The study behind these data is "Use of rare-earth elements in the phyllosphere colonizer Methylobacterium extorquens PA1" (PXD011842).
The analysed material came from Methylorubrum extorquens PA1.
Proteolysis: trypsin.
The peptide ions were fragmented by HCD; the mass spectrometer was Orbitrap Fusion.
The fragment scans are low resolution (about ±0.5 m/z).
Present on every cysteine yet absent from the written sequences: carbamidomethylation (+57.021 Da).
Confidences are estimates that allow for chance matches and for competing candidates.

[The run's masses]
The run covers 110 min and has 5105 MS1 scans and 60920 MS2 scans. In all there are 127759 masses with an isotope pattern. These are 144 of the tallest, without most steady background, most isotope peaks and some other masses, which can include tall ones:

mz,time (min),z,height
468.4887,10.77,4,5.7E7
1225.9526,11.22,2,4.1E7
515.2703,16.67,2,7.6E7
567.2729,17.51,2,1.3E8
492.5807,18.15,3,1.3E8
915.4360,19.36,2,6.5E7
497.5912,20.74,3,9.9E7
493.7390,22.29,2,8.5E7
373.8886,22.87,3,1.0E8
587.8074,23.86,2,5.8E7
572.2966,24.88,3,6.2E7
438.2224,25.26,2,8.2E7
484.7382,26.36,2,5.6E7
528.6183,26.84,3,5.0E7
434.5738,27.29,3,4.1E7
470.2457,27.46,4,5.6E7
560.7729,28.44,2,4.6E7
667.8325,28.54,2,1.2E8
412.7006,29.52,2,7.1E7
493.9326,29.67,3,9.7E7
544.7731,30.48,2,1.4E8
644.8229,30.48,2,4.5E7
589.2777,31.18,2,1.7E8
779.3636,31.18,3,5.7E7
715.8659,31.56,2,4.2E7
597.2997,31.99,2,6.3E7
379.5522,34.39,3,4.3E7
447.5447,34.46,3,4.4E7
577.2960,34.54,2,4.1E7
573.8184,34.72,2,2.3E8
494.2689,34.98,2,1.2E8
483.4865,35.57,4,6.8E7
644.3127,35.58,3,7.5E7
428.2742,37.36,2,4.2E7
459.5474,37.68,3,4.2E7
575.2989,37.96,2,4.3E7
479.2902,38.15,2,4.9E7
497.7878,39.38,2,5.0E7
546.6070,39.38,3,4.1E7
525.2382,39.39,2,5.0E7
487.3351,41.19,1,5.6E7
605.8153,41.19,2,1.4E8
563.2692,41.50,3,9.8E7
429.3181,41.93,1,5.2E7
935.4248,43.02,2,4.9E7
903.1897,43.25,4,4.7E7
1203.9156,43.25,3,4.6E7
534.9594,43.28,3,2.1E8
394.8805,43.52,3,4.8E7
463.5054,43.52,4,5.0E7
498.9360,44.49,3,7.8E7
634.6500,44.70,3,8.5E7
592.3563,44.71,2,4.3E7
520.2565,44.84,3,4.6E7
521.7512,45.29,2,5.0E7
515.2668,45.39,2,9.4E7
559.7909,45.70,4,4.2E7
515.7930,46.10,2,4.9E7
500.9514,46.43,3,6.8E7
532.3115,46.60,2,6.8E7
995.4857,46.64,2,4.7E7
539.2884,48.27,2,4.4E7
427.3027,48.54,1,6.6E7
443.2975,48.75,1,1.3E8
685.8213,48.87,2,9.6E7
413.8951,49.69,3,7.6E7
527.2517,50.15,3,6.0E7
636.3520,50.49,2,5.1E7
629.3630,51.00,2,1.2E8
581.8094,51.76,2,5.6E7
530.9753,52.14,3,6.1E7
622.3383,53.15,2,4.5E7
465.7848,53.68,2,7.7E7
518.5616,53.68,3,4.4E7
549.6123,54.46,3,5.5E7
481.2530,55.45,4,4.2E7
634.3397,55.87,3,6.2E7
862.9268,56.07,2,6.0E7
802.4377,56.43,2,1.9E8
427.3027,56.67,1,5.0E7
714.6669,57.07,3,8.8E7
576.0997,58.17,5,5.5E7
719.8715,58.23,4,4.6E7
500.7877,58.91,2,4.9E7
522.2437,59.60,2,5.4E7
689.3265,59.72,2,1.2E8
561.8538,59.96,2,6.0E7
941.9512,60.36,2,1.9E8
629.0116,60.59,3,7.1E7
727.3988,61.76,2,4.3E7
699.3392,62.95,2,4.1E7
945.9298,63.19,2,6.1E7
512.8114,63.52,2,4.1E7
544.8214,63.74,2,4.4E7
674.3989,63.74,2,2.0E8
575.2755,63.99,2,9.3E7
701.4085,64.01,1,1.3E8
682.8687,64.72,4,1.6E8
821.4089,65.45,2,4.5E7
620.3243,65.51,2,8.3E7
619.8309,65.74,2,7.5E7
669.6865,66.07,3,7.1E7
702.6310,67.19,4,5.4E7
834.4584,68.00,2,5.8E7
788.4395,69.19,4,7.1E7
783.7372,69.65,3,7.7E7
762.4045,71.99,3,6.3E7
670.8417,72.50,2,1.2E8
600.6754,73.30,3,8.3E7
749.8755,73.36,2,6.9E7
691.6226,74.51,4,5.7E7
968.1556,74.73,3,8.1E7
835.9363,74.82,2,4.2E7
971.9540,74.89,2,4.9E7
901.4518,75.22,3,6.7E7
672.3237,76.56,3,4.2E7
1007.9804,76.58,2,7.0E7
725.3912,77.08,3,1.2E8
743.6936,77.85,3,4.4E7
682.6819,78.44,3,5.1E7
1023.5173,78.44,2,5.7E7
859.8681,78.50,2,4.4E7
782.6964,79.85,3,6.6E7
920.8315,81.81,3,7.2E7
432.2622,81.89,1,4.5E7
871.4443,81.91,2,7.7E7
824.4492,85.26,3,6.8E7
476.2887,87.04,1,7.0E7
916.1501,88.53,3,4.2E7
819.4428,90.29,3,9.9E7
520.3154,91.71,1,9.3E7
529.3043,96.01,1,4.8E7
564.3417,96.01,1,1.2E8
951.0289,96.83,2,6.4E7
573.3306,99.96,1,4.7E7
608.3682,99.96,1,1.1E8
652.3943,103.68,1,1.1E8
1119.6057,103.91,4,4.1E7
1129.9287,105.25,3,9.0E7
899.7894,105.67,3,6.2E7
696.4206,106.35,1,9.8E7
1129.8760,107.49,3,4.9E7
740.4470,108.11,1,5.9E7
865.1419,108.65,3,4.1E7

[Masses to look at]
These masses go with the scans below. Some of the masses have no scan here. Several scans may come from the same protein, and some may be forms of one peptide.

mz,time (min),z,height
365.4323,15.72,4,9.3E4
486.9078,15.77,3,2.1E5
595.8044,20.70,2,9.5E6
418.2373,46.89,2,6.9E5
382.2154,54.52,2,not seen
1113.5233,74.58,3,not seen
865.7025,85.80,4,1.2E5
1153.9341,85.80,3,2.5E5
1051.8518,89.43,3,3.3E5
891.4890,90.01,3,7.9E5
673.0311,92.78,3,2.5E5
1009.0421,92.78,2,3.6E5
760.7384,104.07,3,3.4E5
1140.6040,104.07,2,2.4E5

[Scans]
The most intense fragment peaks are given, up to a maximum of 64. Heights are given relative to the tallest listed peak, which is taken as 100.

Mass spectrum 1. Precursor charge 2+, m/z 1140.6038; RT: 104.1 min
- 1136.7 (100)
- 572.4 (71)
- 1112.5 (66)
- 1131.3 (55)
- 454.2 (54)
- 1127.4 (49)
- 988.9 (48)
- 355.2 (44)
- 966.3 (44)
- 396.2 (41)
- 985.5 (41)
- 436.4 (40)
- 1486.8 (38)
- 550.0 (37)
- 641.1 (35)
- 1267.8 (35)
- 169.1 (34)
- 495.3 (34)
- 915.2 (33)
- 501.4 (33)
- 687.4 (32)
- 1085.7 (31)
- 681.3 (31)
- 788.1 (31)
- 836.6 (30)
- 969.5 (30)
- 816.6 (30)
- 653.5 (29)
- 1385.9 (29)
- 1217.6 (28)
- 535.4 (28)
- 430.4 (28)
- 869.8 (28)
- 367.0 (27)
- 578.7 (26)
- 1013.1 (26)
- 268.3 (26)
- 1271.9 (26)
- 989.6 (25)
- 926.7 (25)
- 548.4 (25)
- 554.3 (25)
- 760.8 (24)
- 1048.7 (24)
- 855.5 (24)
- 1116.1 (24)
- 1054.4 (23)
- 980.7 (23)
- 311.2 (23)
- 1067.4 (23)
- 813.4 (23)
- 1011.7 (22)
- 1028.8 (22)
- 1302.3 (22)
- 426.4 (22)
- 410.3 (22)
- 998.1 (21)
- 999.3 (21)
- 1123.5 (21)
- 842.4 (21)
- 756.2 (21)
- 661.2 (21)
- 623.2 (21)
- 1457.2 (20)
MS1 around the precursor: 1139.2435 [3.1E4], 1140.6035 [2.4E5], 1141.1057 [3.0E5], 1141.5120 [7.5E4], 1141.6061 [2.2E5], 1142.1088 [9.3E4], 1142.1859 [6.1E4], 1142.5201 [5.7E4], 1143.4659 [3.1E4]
Proposed sequence: VDAPAVQLTNADWLVDAAAIAR
Estimated probability: 99%
From: Glucokinase (KEC54_25330, A0AAX3WE28, Methylorubrum extorquens)
Annotated peaks:
- 1136.7 (100) <unknown>
- 572.4 (71) <y6>
- 1112.5 (66) <unknown>
- 1131.3 (55) <prec-H2O(2+)>
- 454.2 (54) <b5>
- 1127.4 (49) <unknown>
- 988.9 (48) <unknown>
- 355.2 (44) <a4>
- 966.3 (44) <unknown>
- 396.2 (41) <unknown>
- 985.5 (41) <unknown>
- 436.4 (40) <unknown>
- 1486.8 (38) <y14>
- 550.0 (37) <unknown>
- 641.1 (35) <unknown>
- 1267.8 (35) <unknown>
- 169.1 (34) <unknown>
- 495.3 (34) <unknown>
- 915.2 (33) <unknown>
- 501.4 (33) <y5>
- 687.4 (32) <y7>
- 1085.7 (31) <y10>
- 681.3 (31) <b7>
- 788.1 (31) <unknown>
- 836.6 (30) <unknown>
- 969.5 (30) <unknown>
- 816.6 (30) <unknown>
- 653.5 (29) <a7>
- 1385.9 (29) <y13>
- 1217.6 (28) <unknown>
- 535.4 (28) <b6-H2O>
- 430.4 (28) <y4>
- 869.8 (28) <unknown>
- 367.0 (27) <unknown>
- 578.7 (26) <unknown>
- 1013.1 (26) <unknown>
- 268.3 (26) <b3-H2O>
- 1271.9 (26) <unknown>
- 989.6 (25) <unknown>
- 926.7 (25) <unknown>
- 548.4 (25) <unknown>
- 554.3 (25) <y6-H2O>
- 760.8 (24) <unknown>
- 1048.7 (24) <unknown>
- 855.5 (24) <y16-H2O(2+)>
- 1116.1 (24) <unknown>
- 1054.4 (23) <unknown>
- 980.7 (23) <unknown>
- 311.2 (23) <unknown>
- 1067.4 (23) <unknown>
- 813.4 (23) <unknown>
- 1011.7 (22) <unknown>
- 1028.8 (22) <unknown>
- 1302.3 (22) <unknown>
- 426.4 (22) <unknown>
- 410.3 (22) <unknown>
- 998.1 (21) <y19(2+)>
- 999.3 (21) <unknown>
- 1123.5 (21) <unknown>
- 842.4 (21) <unknown>
- 756.2 (21) <unknown>
- 661.2 (21) <unknown>
- 623.2 (21) <unknown>
- 1457.2 (20) <unknown>

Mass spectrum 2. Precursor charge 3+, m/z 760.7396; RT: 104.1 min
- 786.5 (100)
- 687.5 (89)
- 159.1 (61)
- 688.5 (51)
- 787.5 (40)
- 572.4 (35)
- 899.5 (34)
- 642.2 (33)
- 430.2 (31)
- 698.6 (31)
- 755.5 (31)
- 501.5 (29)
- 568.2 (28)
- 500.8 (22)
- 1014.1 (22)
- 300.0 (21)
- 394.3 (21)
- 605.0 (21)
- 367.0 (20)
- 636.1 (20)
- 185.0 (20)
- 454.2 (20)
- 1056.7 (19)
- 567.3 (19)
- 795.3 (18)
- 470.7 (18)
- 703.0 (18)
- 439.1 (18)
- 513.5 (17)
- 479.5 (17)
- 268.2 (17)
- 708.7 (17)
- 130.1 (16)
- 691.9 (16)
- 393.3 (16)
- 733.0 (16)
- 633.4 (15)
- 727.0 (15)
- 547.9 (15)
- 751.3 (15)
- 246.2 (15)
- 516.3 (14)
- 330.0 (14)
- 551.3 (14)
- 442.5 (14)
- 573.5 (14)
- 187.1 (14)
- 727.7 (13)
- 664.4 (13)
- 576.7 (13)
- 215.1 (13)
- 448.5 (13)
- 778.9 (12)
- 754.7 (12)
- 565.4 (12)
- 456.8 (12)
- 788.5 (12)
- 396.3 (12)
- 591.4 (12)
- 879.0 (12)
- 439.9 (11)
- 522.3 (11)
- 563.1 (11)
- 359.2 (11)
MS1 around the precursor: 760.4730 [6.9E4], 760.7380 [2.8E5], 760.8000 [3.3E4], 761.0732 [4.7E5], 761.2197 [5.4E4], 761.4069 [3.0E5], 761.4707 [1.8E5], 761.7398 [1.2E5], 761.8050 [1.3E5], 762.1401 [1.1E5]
Same neutral mass as scan 1, in a different charge state and at about the same time. Shared peaks include that scan's b5, y4, y6 and y7.
Proposed sequence: VDAPAVQLTNADWLVDAAAIAR
Estimated probability: 99%
From: Glucokinase (KEC54_25330, A0AAX3WE28, Methylorubrum extorquens)
Annotated peaks:
- 786.5 (100) <y8>
- 687.5 (89) <y7>
- 159.1 (61) <immonium W>
- 688.5 (51) <y7 isotope>
- 787.5 (40) <y8 isotope>
- 572.4 (35) <y6>
- 899.5 (34) <y9>
- 642.2 (33) <unknown>
- 430.2 (31) <y4>
- 698.6 (31) <unknown>
- 755.5 (31) <unknown>
- 501.5 (29) <unknown>
- 568.2 (28) <unknown>
- 500.8 (22) <unknown>
- 1014.1 (22) <unknown>
- 300.0 (21) <unknown>
- 394.3 (21) <unknown>
- 605.0 (21) <unknown>
- 367.0 (20) <unknown>
- 636.1 (20) <unknown>
- 185.0 (20) <unknown>
- 454.2 (20) <b5>
- 1056.7 (19) <unknown>
- 567.3 (19) <unknown>
- 795.3 (18) <unknown>
- 470.7 (18) <unknown>
- 703.0 (18) <unknown>
- 439.1 (18) <unknown>
- 513.5 (17) <unknown>
- 479.5 (17) <unknown>
- 268.2 (17) <unknown>
- 708.7 (17) <unknown>
- 130.1 (16) <unknown>
- 691.9 (16) <unknown>
- 393.3 (16) <unknown>
- 733.0 (16) <unknown>
- 633.4 (15) <unknown>
- 727.0 (15) <unknown>
- 547.9 (15) <unknown>
- 751.3 (15) <unknown>
- 246.2 (15) <y2>
- 516.3 (14) <unknown>
- 330.0 (14) <unknown>
- 551.3 (14) <unknown>
- 442.5 (14) <unknown>
- 573.5 (14) <y6 isotope>
- 187.1 (14) <a2>
- 727.7 (13) <unknown>
- 664.4 (13) <b7-NH3>
- 576.7 (13) <unknown>
- 215.1 (13) <b2>
- 448.5 (13) <unknown>
- 778.9 (12) <unknown>
- 754.7 (12) <unknown>
- 565.4 (12) <unknown>
- 456.8 (12) <unknown>
- 788.5 (12) <unknown>
- 396.3 (12) <unknown>
- 591.4 (12) <unknown>
- 879.0 (12) <unknown>
- 439.9 (11) <unknown>
- 522.3 (11) <unknown>
- 563.1 (11) <unknown>
- 359.2 (11) <y3>

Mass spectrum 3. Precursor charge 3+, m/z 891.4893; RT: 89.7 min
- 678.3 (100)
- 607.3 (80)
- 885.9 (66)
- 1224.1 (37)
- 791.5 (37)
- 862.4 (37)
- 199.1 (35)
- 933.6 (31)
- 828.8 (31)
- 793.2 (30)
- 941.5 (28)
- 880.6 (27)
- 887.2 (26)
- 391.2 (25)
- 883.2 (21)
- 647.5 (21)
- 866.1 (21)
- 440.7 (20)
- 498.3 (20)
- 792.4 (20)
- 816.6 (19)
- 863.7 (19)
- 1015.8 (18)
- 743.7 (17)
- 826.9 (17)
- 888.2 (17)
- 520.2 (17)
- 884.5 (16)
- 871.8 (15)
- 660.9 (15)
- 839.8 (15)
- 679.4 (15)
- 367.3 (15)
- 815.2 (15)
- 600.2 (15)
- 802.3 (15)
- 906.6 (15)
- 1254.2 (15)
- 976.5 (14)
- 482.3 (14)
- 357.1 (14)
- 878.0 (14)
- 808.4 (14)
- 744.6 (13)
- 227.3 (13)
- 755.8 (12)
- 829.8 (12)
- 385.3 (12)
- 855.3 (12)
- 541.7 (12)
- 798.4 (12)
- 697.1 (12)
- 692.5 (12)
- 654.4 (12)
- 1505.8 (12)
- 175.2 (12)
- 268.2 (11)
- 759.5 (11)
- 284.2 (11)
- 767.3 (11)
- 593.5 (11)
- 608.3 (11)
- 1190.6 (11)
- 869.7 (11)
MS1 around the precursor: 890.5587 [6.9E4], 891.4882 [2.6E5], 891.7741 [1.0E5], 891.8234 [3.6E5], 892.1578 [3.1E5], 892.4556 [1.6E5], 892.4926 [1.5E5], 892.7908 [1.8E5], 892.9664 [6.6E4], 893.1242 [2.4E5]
Proposed sequence: IIPTSVITVKDPAFSGLAALASESER
Estimated probability: 90%
From: Glucokinase (KEC54_25330, A0AAX3WE28, Methylorubrum extorquens)
Annotated peaks:
- 678.3 (100) <y6>
- 607.3 (80) <y5>
- 885.9 (66) <prec-H2O(3+)>
- 1224.1 (37) <y24(2+)>
- 791.5 (37) <y7>
- 862.4 (37) <y8>
- 199.1 (35) <a2>
- 933.6 (31) <y9>
- 828.8 (31) <unknown>
- 793.2 (30) <unknown>
- 941.5 (28) <b19(2+)>
- 880.6 (27) <unknown>
- 887.2 (26) <unknown>
- 391.2 (25) <y3>
- 883.2 (21) <unknown>
- 647.5 (21) <unknown>
- 866.1 (21) <y17-H2O(2+)>
- 440.7 (20) <unknown>
- 498.3 (20) <unknown>
- 792.4 (20) <y7 isotope>
- 816.6 (19) <unknown>
- 863.7 (19) <unknown>
- 1015.8 (18) <unknown>
- 743.7 (17) <unknown>
- 826.9 (17) <unknown>
- 888.2 (17) <unknown>
- 520.2 (17) <y4>
- 884.5 (16) <unknown>
- 871.8 (15) <unknown>
- 660.9 (15) <unknown>
- 839.8 (15) <unknown>
- 679.4 (15) <y6 isotope>
- 367.3 (15) <unknown>
- 815.2 (15) <unknown>
- 600.2 (15) <unknown>
- 802.3 (15) <unknown>
- 906.6 (15) <unknown>
- 1254.2 (15) <unknown>
- 976.5 (14) <unknown>
- 482.3 (14) <unknown>
- 357.1 (14) <unknown>
- 878.0 (14) <unknown>
- 808.4 (14) <unknown>
- 744.6 (13) <unknown>
- 227.3 (13) <b2>
- 755.8 (12) <unknown>
- 829.8 (12) <unknown>
- 385.3 (12) <unknown>
- 855.3 (12) <unknown>
- 541.7 (12) <unknown>
- 798.4 (12) <unknown>
- 697.1 (12) <unknown>
- 692.5 (12) <unknown>
- 654.4 (12) <unknown>
- 1505.8 (12) <y15>
- 175.2 (12) <y1>
- 268.2 (11) <unknown>
- 759.5 (11) <unknown>
- 284.2 (11) <unknown>
- 767.3 (11) <unknown>
- 593.5 (11) <b6-H2O>
- 608.3 (11) <y5 isotope>
- 1190.6 (11) <y12>
- 869.7 (11) <unknown>

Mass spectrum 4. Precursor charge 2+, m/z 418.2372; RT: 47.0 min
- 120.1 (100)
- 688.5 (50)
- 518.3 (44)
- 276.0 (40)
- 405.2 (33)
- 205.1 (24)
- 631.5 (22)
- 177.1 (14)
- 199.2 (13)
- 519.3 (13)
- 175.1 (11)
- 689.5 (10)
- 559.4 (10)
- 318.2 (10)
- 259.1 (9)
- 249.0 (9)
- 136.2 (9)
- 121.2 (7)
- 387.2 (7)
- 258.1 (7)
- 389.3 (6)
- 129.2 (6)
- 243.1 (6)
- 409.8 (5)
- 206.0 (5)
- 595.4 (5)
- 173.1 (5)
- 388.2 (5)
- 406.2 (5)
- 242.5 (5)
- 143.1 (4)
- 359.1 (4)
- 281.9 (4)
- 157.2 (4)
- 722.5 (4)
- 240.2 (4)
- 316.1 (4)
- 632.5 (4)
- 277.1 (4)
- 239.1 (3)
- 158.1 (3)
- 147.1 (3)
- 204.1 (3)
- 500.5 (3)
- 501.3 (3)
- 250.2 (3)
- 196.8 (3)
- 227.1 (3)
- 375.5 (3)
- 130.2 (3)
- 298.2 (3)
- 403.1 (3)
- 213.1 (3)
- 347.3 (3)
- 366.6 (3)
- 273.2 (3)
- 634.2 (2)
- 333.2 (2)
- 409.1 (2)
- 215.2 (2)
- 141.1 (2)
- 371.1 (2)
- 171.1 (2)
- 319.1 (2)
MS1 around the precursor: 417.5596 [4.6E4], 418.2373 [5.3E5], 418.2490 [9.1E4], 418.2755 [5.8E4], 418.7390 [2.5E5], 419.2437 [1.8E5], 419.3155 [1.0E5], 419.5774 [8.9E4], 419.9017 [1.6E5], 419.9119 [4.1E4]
Proposed sequence: FGLIETR
Estimated probability: 99%
From: Glucokinase (KEC54_25330, A0AAX3WE28, Methylorubrum extorquens)
Annotated peaks:
- 120.1 (100) <unknown>
- 688.5 (50) <y6>
- 518.3 (44) <y4>
- 276.0 (40) <y2>
- 405.2 (33) <y3>
- 205.1 (24) <b2>
- 631.5 (22) <y5>
- 177.1 (14) <a2>
- 199.2 (13) <unknown>
- 519.3 (13) <y4 isotope>
- 175.1 (11) <y1>
- 689.5 (10) <y6 isotope>
- 559.4 (10) <unknown>
- 318.2 (10) <b3>
- 259.1 (9) <y2-NH3>
- 249.0 (9) <unknown>
- 136.2 (9) <unknown>
- 121.2 (7) <unknown>
- 387.2 (7) <unknown>
- 258.1 (7) <y2-H2O>
- 389.3 (6) <unknown>
- 129.2 (6) <unknown>
- 243.1 (6) <unknown>
- 409.8 (5) <unknown>
- 206.0 (5) <unknown>
- 595.4 (5) <unknown>
- 173.1 (5) <unknown>
- 388.2 (5) <unknown>
- 406.2 (5) <y3 isotope>
- 242.5 (5) <unknown>
- 143.1 (4) <unknown>
- 359.1 (4) <unknown>
- 281.9 (4) <unknown>
- 157.2 (4) <y1-H2O>
- 722.5 (4) <unknown>
- 240.2 (4) <unknown>
- 316.1 (4) <unknown>
- 632.5 (4) <y5 isotope>
- 277.1 (4) <unknown>
- 239.1 (3) <unknown>
- 158.1 (3) <unknown>
- 147.1 (3) <unknown>
- 204.1 (3) <unknown>
- 500.5 (3) <unknown>
- 501.3 (3) <unknown>
- 250.2 (3) <unknown>
- 196.8 (3) <unknown>
- 227.1 (3) <unknown>
- 375.5 (3) <unknown>
- 130.2 (3) <unknown>
- 298.2 (3) <unknown>
- 403.1 (3) <unknown>
- 213.1 (3) <unknown>
- 347.3 (3) <unknown>
- 366.6 (3) <unknown>
- 273.2 (3) <unknown>
- 634.2 (2) <unknown>
- 333.2 (2) <unknown>
- 409.1 (2) <unknown>
- 215.2 (2) <unknown>
- 141.1 (2) <unknown>
- 371.1 (2) <unknown>
- 171.1 (2) <unknown>
- 319.1 (2) <unknown>

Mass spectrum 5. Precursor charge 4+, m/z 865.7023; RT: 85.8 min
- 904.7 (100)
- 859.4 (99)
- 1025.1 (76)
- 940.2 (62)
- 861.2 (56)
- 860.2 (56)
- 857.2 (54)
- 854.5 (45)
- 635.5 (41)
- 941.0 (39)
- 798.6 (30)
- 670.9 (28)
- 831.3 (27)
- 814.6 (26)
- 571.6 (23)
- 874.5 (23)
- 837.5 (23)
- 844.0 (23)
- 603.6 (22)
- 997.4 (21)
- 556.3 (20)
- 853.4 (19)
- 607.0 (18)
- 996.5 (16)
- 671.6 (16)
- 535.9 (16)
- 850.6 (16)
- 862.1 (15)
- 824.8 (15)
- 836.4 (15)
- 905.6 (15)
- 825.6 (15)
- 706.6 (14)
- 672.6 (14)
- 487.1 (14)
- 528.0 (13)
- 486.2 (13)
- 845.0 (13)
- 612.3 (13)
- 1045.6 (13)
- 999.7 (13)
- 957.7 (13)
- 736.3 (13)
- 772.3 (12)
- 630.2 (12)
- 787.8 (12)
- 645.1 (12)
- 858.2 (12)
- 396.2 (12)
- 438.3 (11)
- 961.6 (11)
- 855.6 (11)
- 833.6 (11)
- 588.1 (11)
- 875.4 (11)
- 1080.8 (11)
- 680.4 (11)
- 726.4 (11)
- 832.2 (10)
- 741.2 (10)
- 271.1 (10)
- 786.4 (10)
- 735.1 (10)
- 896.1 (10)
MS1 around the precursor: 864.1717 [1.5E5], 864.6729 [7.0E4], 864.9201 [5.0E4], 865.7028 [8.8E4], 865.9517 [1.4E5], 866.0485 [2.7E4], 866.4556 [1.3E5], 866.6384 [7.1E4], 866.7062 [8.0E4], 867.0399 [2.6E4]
Proposed sequence: VALVNDYVPVAAGAAGIAPDDLTPIGPSRGDASGPR
Estimated probability: 90%
From: Glucokinase (KEC54_25330, A0AAX3WE28, Methylorubrum extorquens)
Annotated peaks:
- 904.7 (100) <y18(2+)>
- 859.4 (99) <unknown>
- 1025.1 (76) <y21(2+)>
- 940.2 (62) <y19(2+)>
- 861.2 (56) <prec-H2O(4+)>
- 860.2 (56) <unknown>
- 857.2 (54) <unknown>
- 854.5 (45) <unknown>
- 635.5 (41) <b13(2+)>
- 941.0 (39) <unknown>
- 798.6 (30) <unknown>
- 670.9 (28) <unknown>
- 831.3 (27) <unknown>
- 814.6 (26) <unknown>
- 571.6 (23) <unknown>
- 874.5 (23) <b8>
- 837.5 (23) <unknown>
- 844.0 (23) <unknown>
- 603.6 (22) <unknown>
- 997.4 (21) <unknown>
- 556.3 (20) <unknown>
- 853.4 (19) <unknown>
- 607.0 (18) <unknown>
- 996.5 (16) <y20(2+)>
- 671.6 (16) <unknown>
- 535.9 (16) <unknown>
- 850.6 (16) <unknown>
- 862.1 (15) <unknown>
- 824.8 (15) <unknown>
- 836.4 (15) <unknown>
- 905.6 (15) <unknown>
- 825.6 (15) <unknown>
- 706.6 (14) <unknown>
- 672.6 (14) <unknown>
- 487.1 (14) <y5>
- 528.0 (13) <unknown>
- 486.2 (13) <unknown>
- 845.0 (13) <unknown>
- 612.3 (13) <b6>
- 1045.6 (13) <unknown>
- 999.7 (13) <y10>
- 957.7 (13) <unknown>
- 736.3 (13) <unknown>
- 772.3 (12) <unknown>
- 630.2 (12) <unknown>
- 787.8 (12) <unknown>
- 645.1 (12) <unknown>
- 858.2 (12) <unknown>
- 396.2 (12) <unknown>
- 438.3 (11) <unknown>
- 961.6 (11) <unknown>
- 855.6 (11) <unknown>
- 833.6 (11) <unknown>
- 588.1 (11) <unknown>
- 875.4 (11) <b8 isotope>
- 1080.8 (11) <unknown>
- 680.4 (11) <unknown>
- 726.4 (11) <unknown>
- 832.2 (10) <unknown>
- 741.2 (10) <unknown>
- 271.1 (10) <unknown>
- 786.4 (10) <unknown>
- 735.1 (10) <unknown>
- 896.1 (10) <unknown>

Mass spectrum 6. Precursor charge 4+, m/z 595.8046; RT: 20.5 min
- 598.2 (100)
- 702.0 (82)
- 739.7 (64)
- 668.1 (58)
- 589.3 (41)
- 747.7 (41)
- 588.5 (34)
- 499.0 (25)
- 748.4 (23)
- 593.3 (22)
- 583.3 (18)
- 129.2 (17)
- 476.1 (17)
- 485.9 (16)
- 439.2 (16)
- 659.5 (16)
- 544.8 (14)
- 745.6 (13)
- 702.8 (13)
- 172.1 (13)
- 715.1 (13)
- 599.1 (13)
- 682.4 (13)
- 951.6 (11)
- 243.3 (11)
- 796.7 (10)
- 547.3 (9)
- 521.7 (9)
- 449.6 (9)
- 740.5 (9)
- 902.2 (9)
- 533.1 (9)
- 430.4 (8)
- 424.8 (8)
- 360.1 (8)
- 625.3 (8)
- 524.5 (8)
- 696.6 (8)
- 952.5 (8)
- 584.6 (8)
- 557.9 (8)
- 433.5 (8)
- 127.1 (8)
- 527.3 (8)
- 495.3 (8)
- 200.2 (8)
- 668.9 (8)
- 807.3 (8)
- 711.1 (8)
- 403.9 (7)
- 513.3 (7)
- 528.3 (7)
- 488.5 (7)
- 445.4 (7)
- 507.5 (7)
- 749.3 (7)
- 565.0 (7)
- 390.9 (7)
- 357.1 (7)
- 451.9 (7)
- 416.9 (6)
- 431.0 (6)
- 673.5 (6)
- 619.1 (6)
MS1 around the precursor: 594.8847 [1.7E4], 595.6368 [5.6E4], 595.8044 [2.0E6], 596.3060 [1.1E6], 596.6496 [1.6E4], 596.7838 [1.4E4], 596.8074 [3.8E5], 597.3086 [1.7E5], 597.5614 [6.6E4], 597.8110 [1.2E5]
Proposed sequence: not identified

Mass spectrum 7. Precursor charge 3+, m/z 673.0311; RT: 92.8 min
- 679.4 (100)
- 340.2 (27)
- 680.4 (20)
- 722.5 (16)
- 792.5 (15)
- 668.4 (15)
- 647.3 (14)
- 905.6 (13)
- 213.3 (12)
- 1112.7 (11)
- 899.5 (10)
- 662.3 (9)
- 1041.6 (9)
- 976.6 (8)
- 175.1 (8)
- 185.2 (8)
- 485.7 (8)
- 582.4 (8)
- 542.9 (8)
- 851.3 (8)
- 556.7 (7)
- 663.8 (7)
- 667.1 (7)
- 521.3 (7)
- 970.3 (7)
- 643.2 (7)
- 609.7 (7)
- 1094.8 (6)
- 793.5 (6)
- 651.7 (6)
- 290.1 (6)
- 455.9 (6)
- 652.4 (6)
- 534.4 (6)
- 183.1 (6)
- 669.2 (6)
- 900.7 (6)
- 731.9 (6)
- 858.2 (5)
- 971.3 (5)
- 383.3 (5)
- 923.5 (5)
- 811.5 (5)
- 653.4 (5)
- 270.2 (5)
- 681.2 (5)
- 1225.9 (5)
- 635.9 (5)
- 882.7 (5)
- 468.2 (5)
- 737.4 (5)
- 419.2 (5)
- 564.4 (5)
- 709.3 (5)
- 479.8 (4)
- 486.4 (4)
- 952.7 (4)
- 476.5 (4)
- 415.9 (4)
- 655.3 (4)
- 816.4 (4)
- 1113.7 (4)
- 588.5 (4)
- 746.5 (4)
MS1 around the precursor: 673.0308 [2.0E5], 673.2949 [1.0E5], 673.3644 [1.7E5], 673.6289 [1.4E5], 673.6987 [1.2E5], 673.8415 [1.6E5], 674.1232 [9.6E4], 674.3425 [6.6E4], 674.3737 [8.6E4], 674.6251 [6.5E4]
Proposed sequence: LVLGPGTGFGAAALIPYEDR
Estimated probability: 99%
From: Glucokinase (KEC54_25330, A0AAX3WE28, Methylorubrum extorquens)
Annotated peaks:
- 679.4 (100) <y5>
- 340.2 (27) <y5(2+)>
- 680.4 (20) <y5 isotope>
- 722.5 (16) <unknown>
- 792.5 (15) <y6>
- 668.4 (15) <unknown>
- 647.3 (14) <unknown>
- 905.6 (13) <y7>
- 213.3 (12) <b2>
- 1112.7 (11) <b13>
- 899.5 (10) <b10>
- 662.3 (9) <y5-NH3 or y12(2+)>
- 1041.6 (9) <b12>
- 976.6 (8) <y8>
- 175.1 (8) <y1>
- 185.2 (8) <a2>
- 485.7 (8) <b11(2+)>
- 582.4 (8) <y4>
- 542.9 (8) <unknown>
- 851.3 (8) <unknown>
- 556.7 (7) <unknown>
- 663.8 (7) <unknown>
- 667.1 (7) <unknown>
- 521.3 (7) <unknown>
- 970.3 (7) <unknown>
- 643.2 (7) <unknown>
- 609.7 (7) <unknown>
- 1094.8 (6) <unknown>
- 793.5 (6) <y6 isotope>
- 651.7 (6) <unknown>
- 290.1 (6) <y2>
- 455.9 (6) <unknown>
- 652.4 (6) <unknown>
- 534.4 (6) <unknown>
- 183.1 (6) <unknown>
- 669.2 (6) <unknown>
- 900.7 (6) <b10 isotope>
- 731.9 (6) <unknown>
- 858.2 (5) <unknown>
- 971.3 (5) <unknown>
- 383.3 (5) <b4>
- 923.5 (5) <unknown>
- 811.5 (5) <unknown>
- 653.4 (5) <unknown>
- 270.2 (5) <unknown>
- 681.2 (5) <unknown>
- 1225.9 (5) <b14>
- 635.9 (5) <unknown>
- 882.7 (5) <unknown>
- 468.2 (5) <unknown>
- 737.4 (5) <unknown>
- 419.2 (5) <y3>
- 564.4 (5) <y4-H2O>
- 709.3 (5) <unknown>
- 479.8 (4) <unknown>
- 486.4 (4) <unknown>
- 952.7 (4) <unknown>
- 476.5 (4) <unknown>
- 415.9 (4) <unknown>
- 655.3 (4) <unknown>
- 816.4 (4) <unknown>
- 1113.7 (4) <b13 isotope>
- 588.5 (4) <y11(2+)>
- 746.5 (4) <unknown>

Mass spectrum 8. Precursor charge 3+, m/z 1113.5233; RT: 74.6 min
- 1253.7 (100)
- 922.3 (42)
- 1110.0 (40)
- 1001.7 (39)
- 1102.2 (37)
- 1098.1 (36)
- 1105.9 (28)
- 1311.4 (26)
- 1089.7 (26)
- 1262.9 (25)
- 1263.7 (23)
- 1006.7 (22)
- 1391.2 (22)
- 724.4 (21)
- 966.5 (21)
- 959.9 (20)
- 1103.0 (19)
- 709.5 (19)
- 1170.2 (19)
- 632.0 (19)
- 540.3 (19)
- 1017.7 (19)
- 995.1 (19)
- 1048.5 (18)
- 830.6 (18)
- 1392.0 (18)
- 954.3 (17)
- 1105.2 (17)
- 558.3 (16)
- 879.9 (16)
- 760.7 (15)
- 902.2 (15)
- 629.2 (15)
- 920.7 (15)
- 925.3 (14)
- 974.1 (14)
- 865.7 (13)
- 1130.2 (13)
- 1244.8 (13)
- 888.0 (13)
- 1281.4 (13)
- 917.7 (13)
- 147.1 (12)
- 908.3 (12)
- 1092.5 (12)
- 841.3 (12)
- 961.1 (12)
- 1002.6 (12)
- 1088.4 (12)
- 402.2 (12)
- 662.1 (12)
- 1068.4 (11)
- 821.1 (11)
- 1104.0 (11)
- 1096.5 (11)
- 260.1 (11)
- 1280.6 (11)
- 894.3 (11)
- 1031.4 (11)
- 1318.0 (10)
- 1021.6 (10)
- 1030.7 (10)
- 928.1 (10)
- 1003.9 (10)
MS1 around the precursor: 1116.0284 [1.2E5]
Proposed sequence: AGGDGSLCDPAEITSSGLSGEDPHAHAALALFSK
Estimated probability: 90%
From: Glucokinase (KEC54_25330, A0AAX3WE28, Methylorubrum extorquens)
Annotated peaks:
- 1253.7 (100) <y25(2+)>
- 922.3 (42) <unknown>
- 1110.0 (40) <unknown>
- 1001.7 (39) <b11>
- 1102.2 (37) <unknown>
- 1098.1 (36) <unknown>
- 1105.9 (28) <unknown>
- 1311.4 (26) <y26(2+)>
- 1089.7 (26) <unknown>
- 1262.9 (25) <y12>
- 1263.7 (23) <y12 isotope>
- 1006.7 (22) <unknown>
- 1391.2 (22) <y27(2+)>
- 724.4 (21) <unknown>
- 966.5 (21) <unknown>
- 959.9 (20) <unknown>
- 1103.0 (19) <unknown>
- 709.5 (19) <unknown>
- 1170.2 (19) <unknown>
- 632.0 (19) <y12(2+)>
- 540.3 (19) <b7-H2O>
- 1017.7 (19) <unknown>
- 995.1 (19) <unknown>
- 1048.5 (18) <y21(2+)>
- 830.6 (18) <unknown>
- 1392.0 (18) <unknown>
- 954.3 (17) <unknown>
- 1105.2 (17) <y22(2+)>
- 558.3 (16) <b7>
- 879.9 (16) <unknown>
- 760.7 (15) <unknown>
- 902.2 (15) <unknown>
- 629.2 (15) <unknown>
- 920.7 (15) <unknown>
- 925.3 (14) <unknown>
- 974.1 (14) <unknown>
- 865.7 (13) <unknown>
- 1130.2 (13) <unknown>
- 1244.8 (13) <y25-H2O(2+) or y12-H2O>
- 888.0 (13) <unknown>
- 1281.4 (13) <unknown>
- 917.7 (13) <unknown>
- 147.1 (12) <y1>
- 908.3 (12) <unknown>
- 1092.5 (12) <unknown>
- 841.3 (12) <unknown>
- 961.1 (12) <unknown>
- 1002.6 (12) <b11 isotope>
- 1088.4 (12) <unknown>
- 402.2 (12) <unknown>
- 662.1 (12) <unknown>
- 1068.4 (11) <unknown>
- 821.1 (11) <unknown>
- 1104.0 (11) <unknown>
- 1096.5 (11) <unknown>
- 260.1 (11) <unknown>
- 1280.6 (11) <unknown>
- 894.3 (11) <unknown>
- 1031.4 (11) <unknown>
- 1318.0 (10) <unknown>
- 1021.6 (10) <unknown>
- 1030.7 (10) <unknown>
- 928.1 (10) <y27(3+)>
- 1003.9 (10) <unknown>

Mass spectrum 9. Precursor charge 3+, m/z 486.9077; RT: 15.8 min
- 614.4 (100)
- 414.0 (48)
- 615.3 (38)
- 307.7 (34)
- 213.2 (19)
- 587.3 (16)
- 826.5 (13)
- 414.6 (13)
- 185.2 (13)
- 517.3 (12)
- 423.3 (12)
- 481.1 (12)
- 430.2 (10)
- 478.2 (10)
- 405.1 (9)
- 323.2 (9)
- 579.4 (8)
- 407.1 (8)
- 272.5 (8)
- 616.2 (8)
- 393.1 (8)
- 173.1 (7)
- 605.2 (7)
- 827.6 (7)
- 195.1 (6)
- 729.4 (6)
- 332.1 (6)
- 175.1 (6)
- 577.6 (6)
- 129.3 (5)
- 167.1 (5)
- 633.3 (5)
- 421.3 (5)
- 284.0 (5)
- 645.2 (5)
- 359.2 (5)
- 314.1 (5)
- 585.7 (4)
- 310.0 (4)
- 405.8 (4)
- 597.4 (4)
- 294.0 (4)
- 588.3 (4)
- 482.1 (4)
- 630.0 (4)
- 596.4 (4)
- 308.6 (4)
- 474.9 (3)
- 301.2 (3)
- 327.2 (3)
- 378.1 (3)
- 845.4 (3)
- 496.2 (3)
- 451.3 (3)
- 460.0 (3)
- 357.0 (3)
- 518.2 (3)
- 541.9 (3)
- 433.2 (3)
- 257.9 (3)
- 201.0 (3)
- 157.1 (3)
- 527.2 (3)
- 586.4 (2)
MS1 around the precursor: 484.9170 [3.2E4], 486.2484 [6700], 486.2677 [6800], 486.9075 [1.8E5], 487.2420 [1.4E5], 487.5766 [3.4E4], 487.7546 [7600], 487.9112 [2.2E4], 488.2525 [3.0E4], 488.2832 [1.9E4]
Proposed sequence: EATHGHPDPSAAIR
Estimated probability: 99%
From: Glucokinase (KEC54_25330, A0AAX3WE28, Methylorubrum extorquens)
Annotated peaks:
- 614.4 (100) <y6>
- 414.0 (48) <y8(2+)>
- 615.3 (38) <y6 isotope>
- 307.7 (34) <y6(2+)>
- 213.2 (19) <unknown>
- 587.3 (16) <unknown>
- 826.5 (13) <y8>
- 414.6 (13) <unknown>
- 185.2 (13) <unknown>
- 517.3 (12) <y5>
- 423.3 (12) <b8(2+)>
- 481.1 (12) <prec-H2O(3+)>
- 430.2 (10) <y4>
- 478.2 (10) <b5-H2O>
- 405.1 (9) <y8-H2O(2+) or y8-NH3(2+)>
- 323.2 (9) <unknown>
- 579.4 (8) <y11(2+)>
- 407.1 (8) <unknown>
- 272.5 (8) <unknown>
- 616.2 (8) <unknown>
- 393.1 (8) <unknown>
- 173.1 (7) <a2>
- 605.2 (7) <unknown>
- 827.6 (7) <y8 isotope>
- 195.1 (6) <unknown>
- 729.4 (6) <y7>
- 332.1 (6) <unknown>
- 175.1 (6) <y1>
- 577.6 (6) <unknown>
- 129.3 (5) <unknown>
- 167.1 (5) <unknown>
- 633.3 (5) <b6>
- 421.3 (5) <unknown>
- 284.0 (5) <unknown>
- 645.2 (5) <unknown>
- 359.2 (5) <y3>
- 314.1 (5) <unknown>
- 585.7 (4) <unknown>
- 310.0 (4) <unknown>
- 405.8 (4) <unknown>
- 597.4 (4) <unknown>
- 294.0 (4) <unknown>
- 588.3 (4) <unknown>
- 482.1 (4) <unknown>
- 630.0 (4) <y12(2+)>
- 596.4 (4) <y6-H2O>
- 308.6 (4) <unknown>
- 474.9 (3) <unknown>
- 301.2 (3) <unknown>
- 327.2 (3) <unknown>
- 378.1 (3) <unknown>
- 845.4 (3) <b8>
- 496.2 (3) <b5>
- 451.3 (3) <unknown>
- 460.0 (3) <unknown>
- 357.0 (3) <unknown>
- 518.2 (3) <y5 isotope>
- 541.9 (3) <unknown>
- 433.2 (3) <unknown>
- 257.9 (3) <unknown>
- 201.0 (3) <b2>
- 157.1 (3) <unknown>
- 527.2 (3) <unknown>
- 586.4 (2) <b12(2+)>

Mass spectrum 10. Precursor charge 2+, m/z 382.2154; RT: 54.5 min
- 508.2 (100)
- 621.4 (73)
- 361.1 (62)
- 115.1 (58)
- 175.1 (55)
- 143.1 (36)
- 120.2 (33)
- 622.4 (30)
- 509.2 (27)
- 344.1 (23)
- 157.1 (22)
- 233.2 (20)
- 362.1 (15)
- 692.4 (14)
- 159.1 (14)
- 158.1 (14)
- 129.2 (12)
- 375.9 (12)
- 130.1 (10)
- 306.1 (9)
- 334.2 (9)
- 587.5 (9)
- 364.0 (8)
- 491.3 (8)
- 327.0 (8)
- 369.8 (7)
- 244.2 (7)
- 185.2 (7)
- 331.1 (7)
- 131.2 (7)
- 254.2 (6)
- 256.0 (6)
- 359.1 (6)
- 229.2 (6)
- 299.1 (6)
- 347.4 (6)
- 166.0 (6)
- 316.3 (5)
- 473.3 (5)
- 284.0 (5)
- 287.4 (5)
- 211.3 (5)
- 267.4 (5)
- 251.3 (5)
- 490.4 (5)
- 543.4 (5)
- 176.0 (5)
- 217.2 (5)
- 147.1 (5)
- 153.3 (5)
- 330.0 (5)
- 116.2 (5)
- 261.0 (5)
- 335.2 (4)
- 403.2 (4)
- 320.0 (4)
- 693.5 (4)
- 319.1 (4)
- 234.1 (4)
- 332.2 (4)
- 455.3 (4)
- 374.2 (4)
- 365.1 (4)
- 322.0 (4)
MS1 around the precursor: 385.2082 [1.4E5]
Proposed sequence: AAISHHK
Estimated probability: 60%
From: Integrase (BK022_15705, A0A1S1P5P2, Methylorubrum extorquens), if the peptide is right
Annotated peaks:
- 508.2 (100) <y4>
- 621.4 (73) <y5>
- 361.1 (62) <unknown>
- 115.1 (58) <a2>
- 175.1 (55) <unknown>
- 143.1 (36) <b2>
- 120.2 (33) <unknown>
- 622.4 (30) <y5 isotope>
- 509.2 (27) <y4 isotope>
- 344.1 (23) <unknown>
- 157.1 (22) <unknown>
- 233.2 (20) <unknown>
- 362.1 (15) <unknown>
- 692.4 (14) <y6>
- 159.1 (14) <unknown>
- 158.1 (14) <unknown>
- 129.2 (12) <y1-H2O>
- 375.9 (12) <unknown>
- 130.1 (10) <unknown>
- 306.1 (9) <unknown>
- 334.2 (9) <unknown>
- 587.5 (9) <unknown>
- 364.0 (8) <unknown>
- 491.3 (8) <y4-NH3>
- 327.0 (8) <unknown>
- 369.8 (7) <unknown>
- 244.2 (7) <unknown>
- 185.2 (7) <unknown>
- 331.1 (7) <unknown>
- 131.2 (7) <unknown>
- 254.2 (6) <unknown>
- 256.0 (6) <b3>
- 359.1 (6) <unknown>
- 229.2 (6) <unknown>
- 299.1 (6) <unknown>
- 347.4 (6) <unknown>
- 166.0 (6) <unknown>
- 316.3 (5) <unknown>
- 473.3 (5) <unknown>
- 284.0 (5) <unknown>
- 287.4 (5) <unknown>
- 211.3 (5) <unknown>
- 267.4 (5) <unknown>
- 251.3 (5) <unknown>
- 490.4 (5) <y4-H2O>
- 543.4 (5) <unknown>
- 176.0 (5) <unknown>
- 217.2 (5) <unknown>
- 147.1 (5) <y1>
- 153.3 (5) <unknown>
- 330.0 (5) <unknown>
- 116.2 (5) <unknown>
- 261.0 (5) <unknown>
- 335.2 (4) <unknown>
- 403.2 (4) <unknown>
- 320.0 (4) <unknown>
- 693.5 (4) <y6 isotope>
- 319.1 (4) <unknown>
- 234.1 (4) <unknown>
- 332.2 (4) <unknown>
- 455.3 (4) <unknown>
- 374.2 (4) <unknown>
- 365.1 (4) <unknown>
- 322.0 (4) <unknown>

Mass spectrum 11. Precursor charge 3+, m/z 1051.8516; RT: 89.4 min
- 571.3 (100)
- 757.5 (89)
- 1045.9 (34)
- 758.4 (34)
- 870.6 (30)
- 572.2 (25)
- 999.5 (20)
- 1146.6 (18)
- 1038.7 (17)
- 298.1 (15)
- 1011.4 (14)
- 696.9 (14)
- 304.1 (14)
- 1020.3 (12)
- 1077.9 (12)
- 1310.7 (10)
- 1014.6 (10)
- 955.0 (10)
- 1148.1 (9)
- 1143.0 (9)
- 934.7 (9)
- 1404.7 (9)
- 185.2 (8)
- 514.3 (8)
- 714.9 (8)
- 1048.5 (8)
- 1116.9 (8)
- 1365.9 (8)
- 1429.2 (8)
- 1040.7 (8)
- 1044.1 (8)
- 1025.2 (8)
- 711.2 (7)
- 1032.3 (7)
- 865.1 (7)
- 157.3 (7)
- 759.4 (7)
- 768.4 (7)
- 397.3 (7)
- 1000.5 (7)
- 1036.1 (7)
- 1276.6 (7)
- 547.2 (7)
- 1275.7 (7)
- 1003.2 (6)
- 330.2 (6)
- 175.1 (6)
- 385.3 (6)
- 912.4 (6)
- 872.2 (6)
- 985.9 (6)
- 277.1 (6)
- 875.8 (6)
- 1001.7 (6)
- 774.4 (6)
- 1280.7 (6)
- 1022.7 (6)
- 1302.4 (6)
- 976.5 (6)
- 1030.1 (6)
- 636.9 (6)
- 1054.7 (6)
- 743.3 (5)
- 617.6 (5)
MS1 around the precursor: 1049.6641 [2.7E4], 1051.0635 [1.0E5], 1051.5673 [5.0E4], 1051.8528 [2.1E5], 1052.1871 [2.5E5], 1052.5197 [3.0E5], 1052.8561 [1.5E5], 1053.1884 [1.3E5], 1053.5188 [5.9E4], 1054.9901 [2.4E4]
Proposed sequence: LAIVSTEAGHTDLGPTDAEEFEIWPAVER
Estimated probability: 99%
From: Glucokinase (KEC54_25330, A0AAX3WE28, Methylorubrum extorquens)
Annotated peaks:
- 571.3 (100) <y5>
- 757.5 (89) <y6>
- 1045.9 (34) <prec-H2O(3+)>
- 758.4 (34) <y6 isotope>
- 870.6 (30) <y7>
- 572.2 (25) <y5 isotope>
- 999.5 (20) <y8>
- 1146.6 (18) <y9>
- 1038.7 (17) <unknown>
- 298.1 (15) <b3>
- 1011.4 (14) <unknown>
- 696.9 (14) <unknown>
- 304.1 (14) <y2>
- 1020.3 (12) <unknown>
- 1077.9 (12) <b21(2+)>
- 1310.7 (10) <unknown>
- 1014.6 (10) <y28(3+)>
- 955.0 (10) <unknown>
- 1148.1 (9) <unknown>
- 1143.0 (9) <b22(2+)>
- 934.7 (9) <unknown>
- 1404.7 (9) <y11>
- 185.2 (8) <b2>
- 514.3 (8) <unknown>
- 714.9 (8) <unknown>
- 1048.5 (8) <unknown>
- 1116.9 (8) <unknown>
- 1365.9 (8) <b14>
- 1429.2 (8) <unknown>
- 1040.7 (8) <unknown>
- 1044.1 (8) <unknown>
- 1025.2 (8) <unknown>
- 711.2 (7) <unknown>
- 1032.3 (7) <unknown>
- 865.1 (7) <unknown>
- 157.3 (7) <unknown>
- 759.4 (7) <unknown>
- 768.4 (7) <unknown>
- 397.3 (7) <b4>
- 1000.5 (7) <y8 isotope>
- 1036.1 (7) <unknown>
- 1276.6 (7) <unknown>
- 547.2 (7) <unknown>
- 1275.7 (7) <y10>
- 1003.2 (6) <unknown>
- 330.2 (6) <unknown>
- 175.1 (6) <y1>
- 385.3 (6) <y3-H2O>
- 912.4 (6) <unknown>
- 872.2 (6) <unknown>
- 985.9 (6) <unknown>
- 277.1 (6) <unknown>
- 875.8 (6) <unknown>
- 1001.7 (6) <unknown>
- 774.4 (6) <unknown>
- 1280.7 (6) <a13>
- 1022.7 (6) <unknown>
- 1302.4 (6) <unknown>
- 976.5 (6) <unknown>
- 1030.1 (6) <unknown>
- 636.9 (6) <unknown>
- 1054.7 (6) <unknown>
- 743.3 (5) <unknown>
- 617.6 (5) <unknown>

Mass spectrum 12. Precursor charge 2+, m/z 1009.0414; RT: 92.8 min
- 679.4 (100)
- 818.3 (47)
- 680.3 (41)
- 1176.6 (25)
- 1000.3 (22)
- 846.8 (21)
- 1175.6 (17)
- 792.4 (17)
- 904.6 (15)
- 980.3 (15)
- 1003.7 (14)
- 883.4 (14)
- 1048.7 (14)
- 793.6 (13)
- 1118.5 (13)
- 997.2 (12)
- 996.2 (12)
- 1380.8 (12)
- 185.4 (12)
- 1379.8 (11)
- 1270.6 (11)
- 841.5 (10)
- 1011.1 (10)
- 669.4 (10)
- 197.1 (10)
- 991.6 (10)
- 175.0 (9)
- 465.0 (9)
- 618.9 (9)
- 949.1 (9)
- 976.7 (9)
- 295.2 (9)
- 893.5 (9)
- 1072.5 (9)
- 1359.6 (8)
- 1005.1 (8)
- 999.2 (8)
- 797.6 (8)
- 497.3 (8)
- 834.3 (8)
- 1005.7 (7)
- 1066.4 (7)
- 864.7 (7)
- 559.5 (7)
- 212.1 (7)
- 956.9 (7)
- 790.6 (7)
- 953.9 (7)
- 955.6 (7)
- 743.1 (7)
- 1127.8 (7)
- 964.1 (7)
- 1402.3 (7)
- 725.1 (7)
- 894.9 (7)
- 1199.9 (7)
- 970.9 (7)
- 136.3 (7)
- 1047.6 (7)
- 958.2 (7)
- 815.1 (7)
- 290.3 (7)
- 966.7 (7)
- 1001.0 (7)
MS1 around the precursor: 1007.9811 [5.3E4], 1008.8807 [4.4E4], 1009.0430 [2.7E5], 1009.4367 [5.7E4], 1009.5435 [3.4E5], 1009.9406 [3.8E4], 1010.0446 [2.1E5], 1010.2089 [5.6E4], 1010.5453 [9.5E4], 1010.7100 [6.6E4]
The same neutral mass as scan 7, in a different charge state and at about the same time. Shared peaks include that scan's y1, y2, y5, y6 and y8.
Proposed sequence: LVLGPGTGFGAAALIPYEDR
Estimated probability: 99%
From: Glucokinase (KEC54_25330, A0AAX3WE28, Methylorubrum extorquens)
Annotated peaks:
- 679.4 (100) <y5>
- 818.3 (47) <y16(2+)>
- 680.3 (41) <y5 isotope>
- 1176.6 (25) <unknown>
- 1000.3 (22) <prec-H2O(2+)>
- 846.8 (21) <y17(2+)>
- 1175.6 (17) <y11>
- 792.4 (17) <y6>
- 904.6 (15) <unknown>
- 980.3 (15) <unknown>
- 1003.7 (14) <unknown>
- 883.4 (14) <unknown>
- 1048.7 (14) <unknown>
- 793.6 (13) <unknown>
- 1118.5 (13) <y10>
- 997.2 (12) <unknown>
- 996.2 (12) <unknown>
- 1380.8 (12) <y13 isotope>
- 185.4 (12) <unknown>
- 1379.8 (11) <y13>
- 1270.6 (11) <unknown>
- 841.5 (10) <unknown>
- 1011.1 (10) <unknown>
- 669.4 (10) <unknown>
- 197.1 (10) <unknown>
- 991.6 (10) <unknown>
- 175.0 (9) <y1>
- 465.0 (9) <unknown>
- 618.9 (9) <unknown>
- 949.1 (9) <unknown>
- 976.7 (9) <y8>
- 295.2 (9) <unknown>
- 893.5 (9) <unknown>
- 1072.5 (9) <unknown>
- 1359.6 (8) <unknown>
- 1005.1 (8) <unknown>
- 999.2 (8) <unknown>
- 797.6 (8) <unknown>
- 497.3 (8) <unknown>
- 834.3 (8) <unknown>
- 1005.7 (7) <unknown>
- 1066.4 (7) <unknown>
- 864.7 (7) <unknown>
- 559.5 (7) <unknown>
- 212.1 (7) <unknown>
- 956.9 (7) <unknown>
- 790.6 (7) <unknown>
- 953.9 (7) <unknown>
- 955.6 (7) <unknown>
- 743.1 (7) <unknown>
- 1127.8 (7) <unknown>
- 964.1 (7) <unknown>
- 1402.3 (7) <unknown>
- 725.1 (7) <unknown>
- 894.9 (7) <unknown>
- 1199.9 (7) <unknown>
- 970.9 (7) <unknown>
- 136.3 (7) <immonium Y>
- 1047.6 (7) <y9>
- 958.2 (7) <unknown>
- 815.1 (7) <unknown>
- 290.3 (7) <y2>
- 966.7 (7) <unknown>
- 1001.0 (7) <unknown>

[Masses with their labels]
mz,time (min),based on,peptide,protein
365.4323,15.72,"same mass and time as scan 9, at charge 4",EATHGHPDPSAAIR,Glucokinase (A0AAX3WE28)
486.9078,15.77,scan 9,EATHGHPDPSAAIR,Glucokinase (A0AAX3WE28)
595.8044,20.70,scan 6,unlabelled,-
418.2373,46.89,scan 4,FGLIETR,Glucokinase (A0AAX3WE28)
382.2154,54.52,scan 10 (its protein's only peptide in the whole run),AAISHHK (uncertain),"Integrase (A0A1S1P5P2), if the peptide is right (rests on one peptide)"
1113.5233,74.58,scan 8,AGGDGSLCDPAEITSSGLSGEDPHAHAALALFSK,Glucokinase (A0AAX3WE28)
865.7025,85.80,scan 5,VALVNDYVPVAAGAAGIAPDDLTPIGPSRGDASGPR,Glucokinase (A0AAX3WE28)
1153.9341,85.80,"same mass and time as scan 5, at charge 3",VALVNDYVPVAAGAAGIAPDDLTPIGPSRGDASGPR,Glucokinase (A0AAX3WE28)
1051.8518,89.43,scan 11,LAIVSTEAGHTDLGPTDAEEFEIWPAVER,Glucokinase (A0AAX3WE28)
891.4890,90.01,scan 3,IIPTSVITVKDPAFSGLAALASESER,Glucokinase (A0AAX3WE28)
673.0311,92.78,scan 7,LVLGPGTGFGAAALIPYEDR,Glucokinase (A0AAX3WE28)
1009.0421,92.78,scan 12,LVLGPGTGFGAAALIPYEDR,Glucokinase (A0AAX3WE28)
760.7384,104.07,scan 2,VDAPAVQLTNADWLVDAAAIAR,Glucokinase (A0AAX3WE28)
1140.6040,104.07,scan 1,VDAPAVQLTNADWLVDAAAIAR,Glucokinase (A0AAX3WE28)

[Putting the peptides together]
- Scans 1, 2, 3, 4, 5, 7, 8, 9, 11 and 12: 8 peptides of Glucokinase (KEC54_25330, A0AAX3WE28, Methylorubrum extorquens). These scans cover residues 18-24, 34-47, 69-90, 97-181, 209-242 and 296-321 of its 333 residues.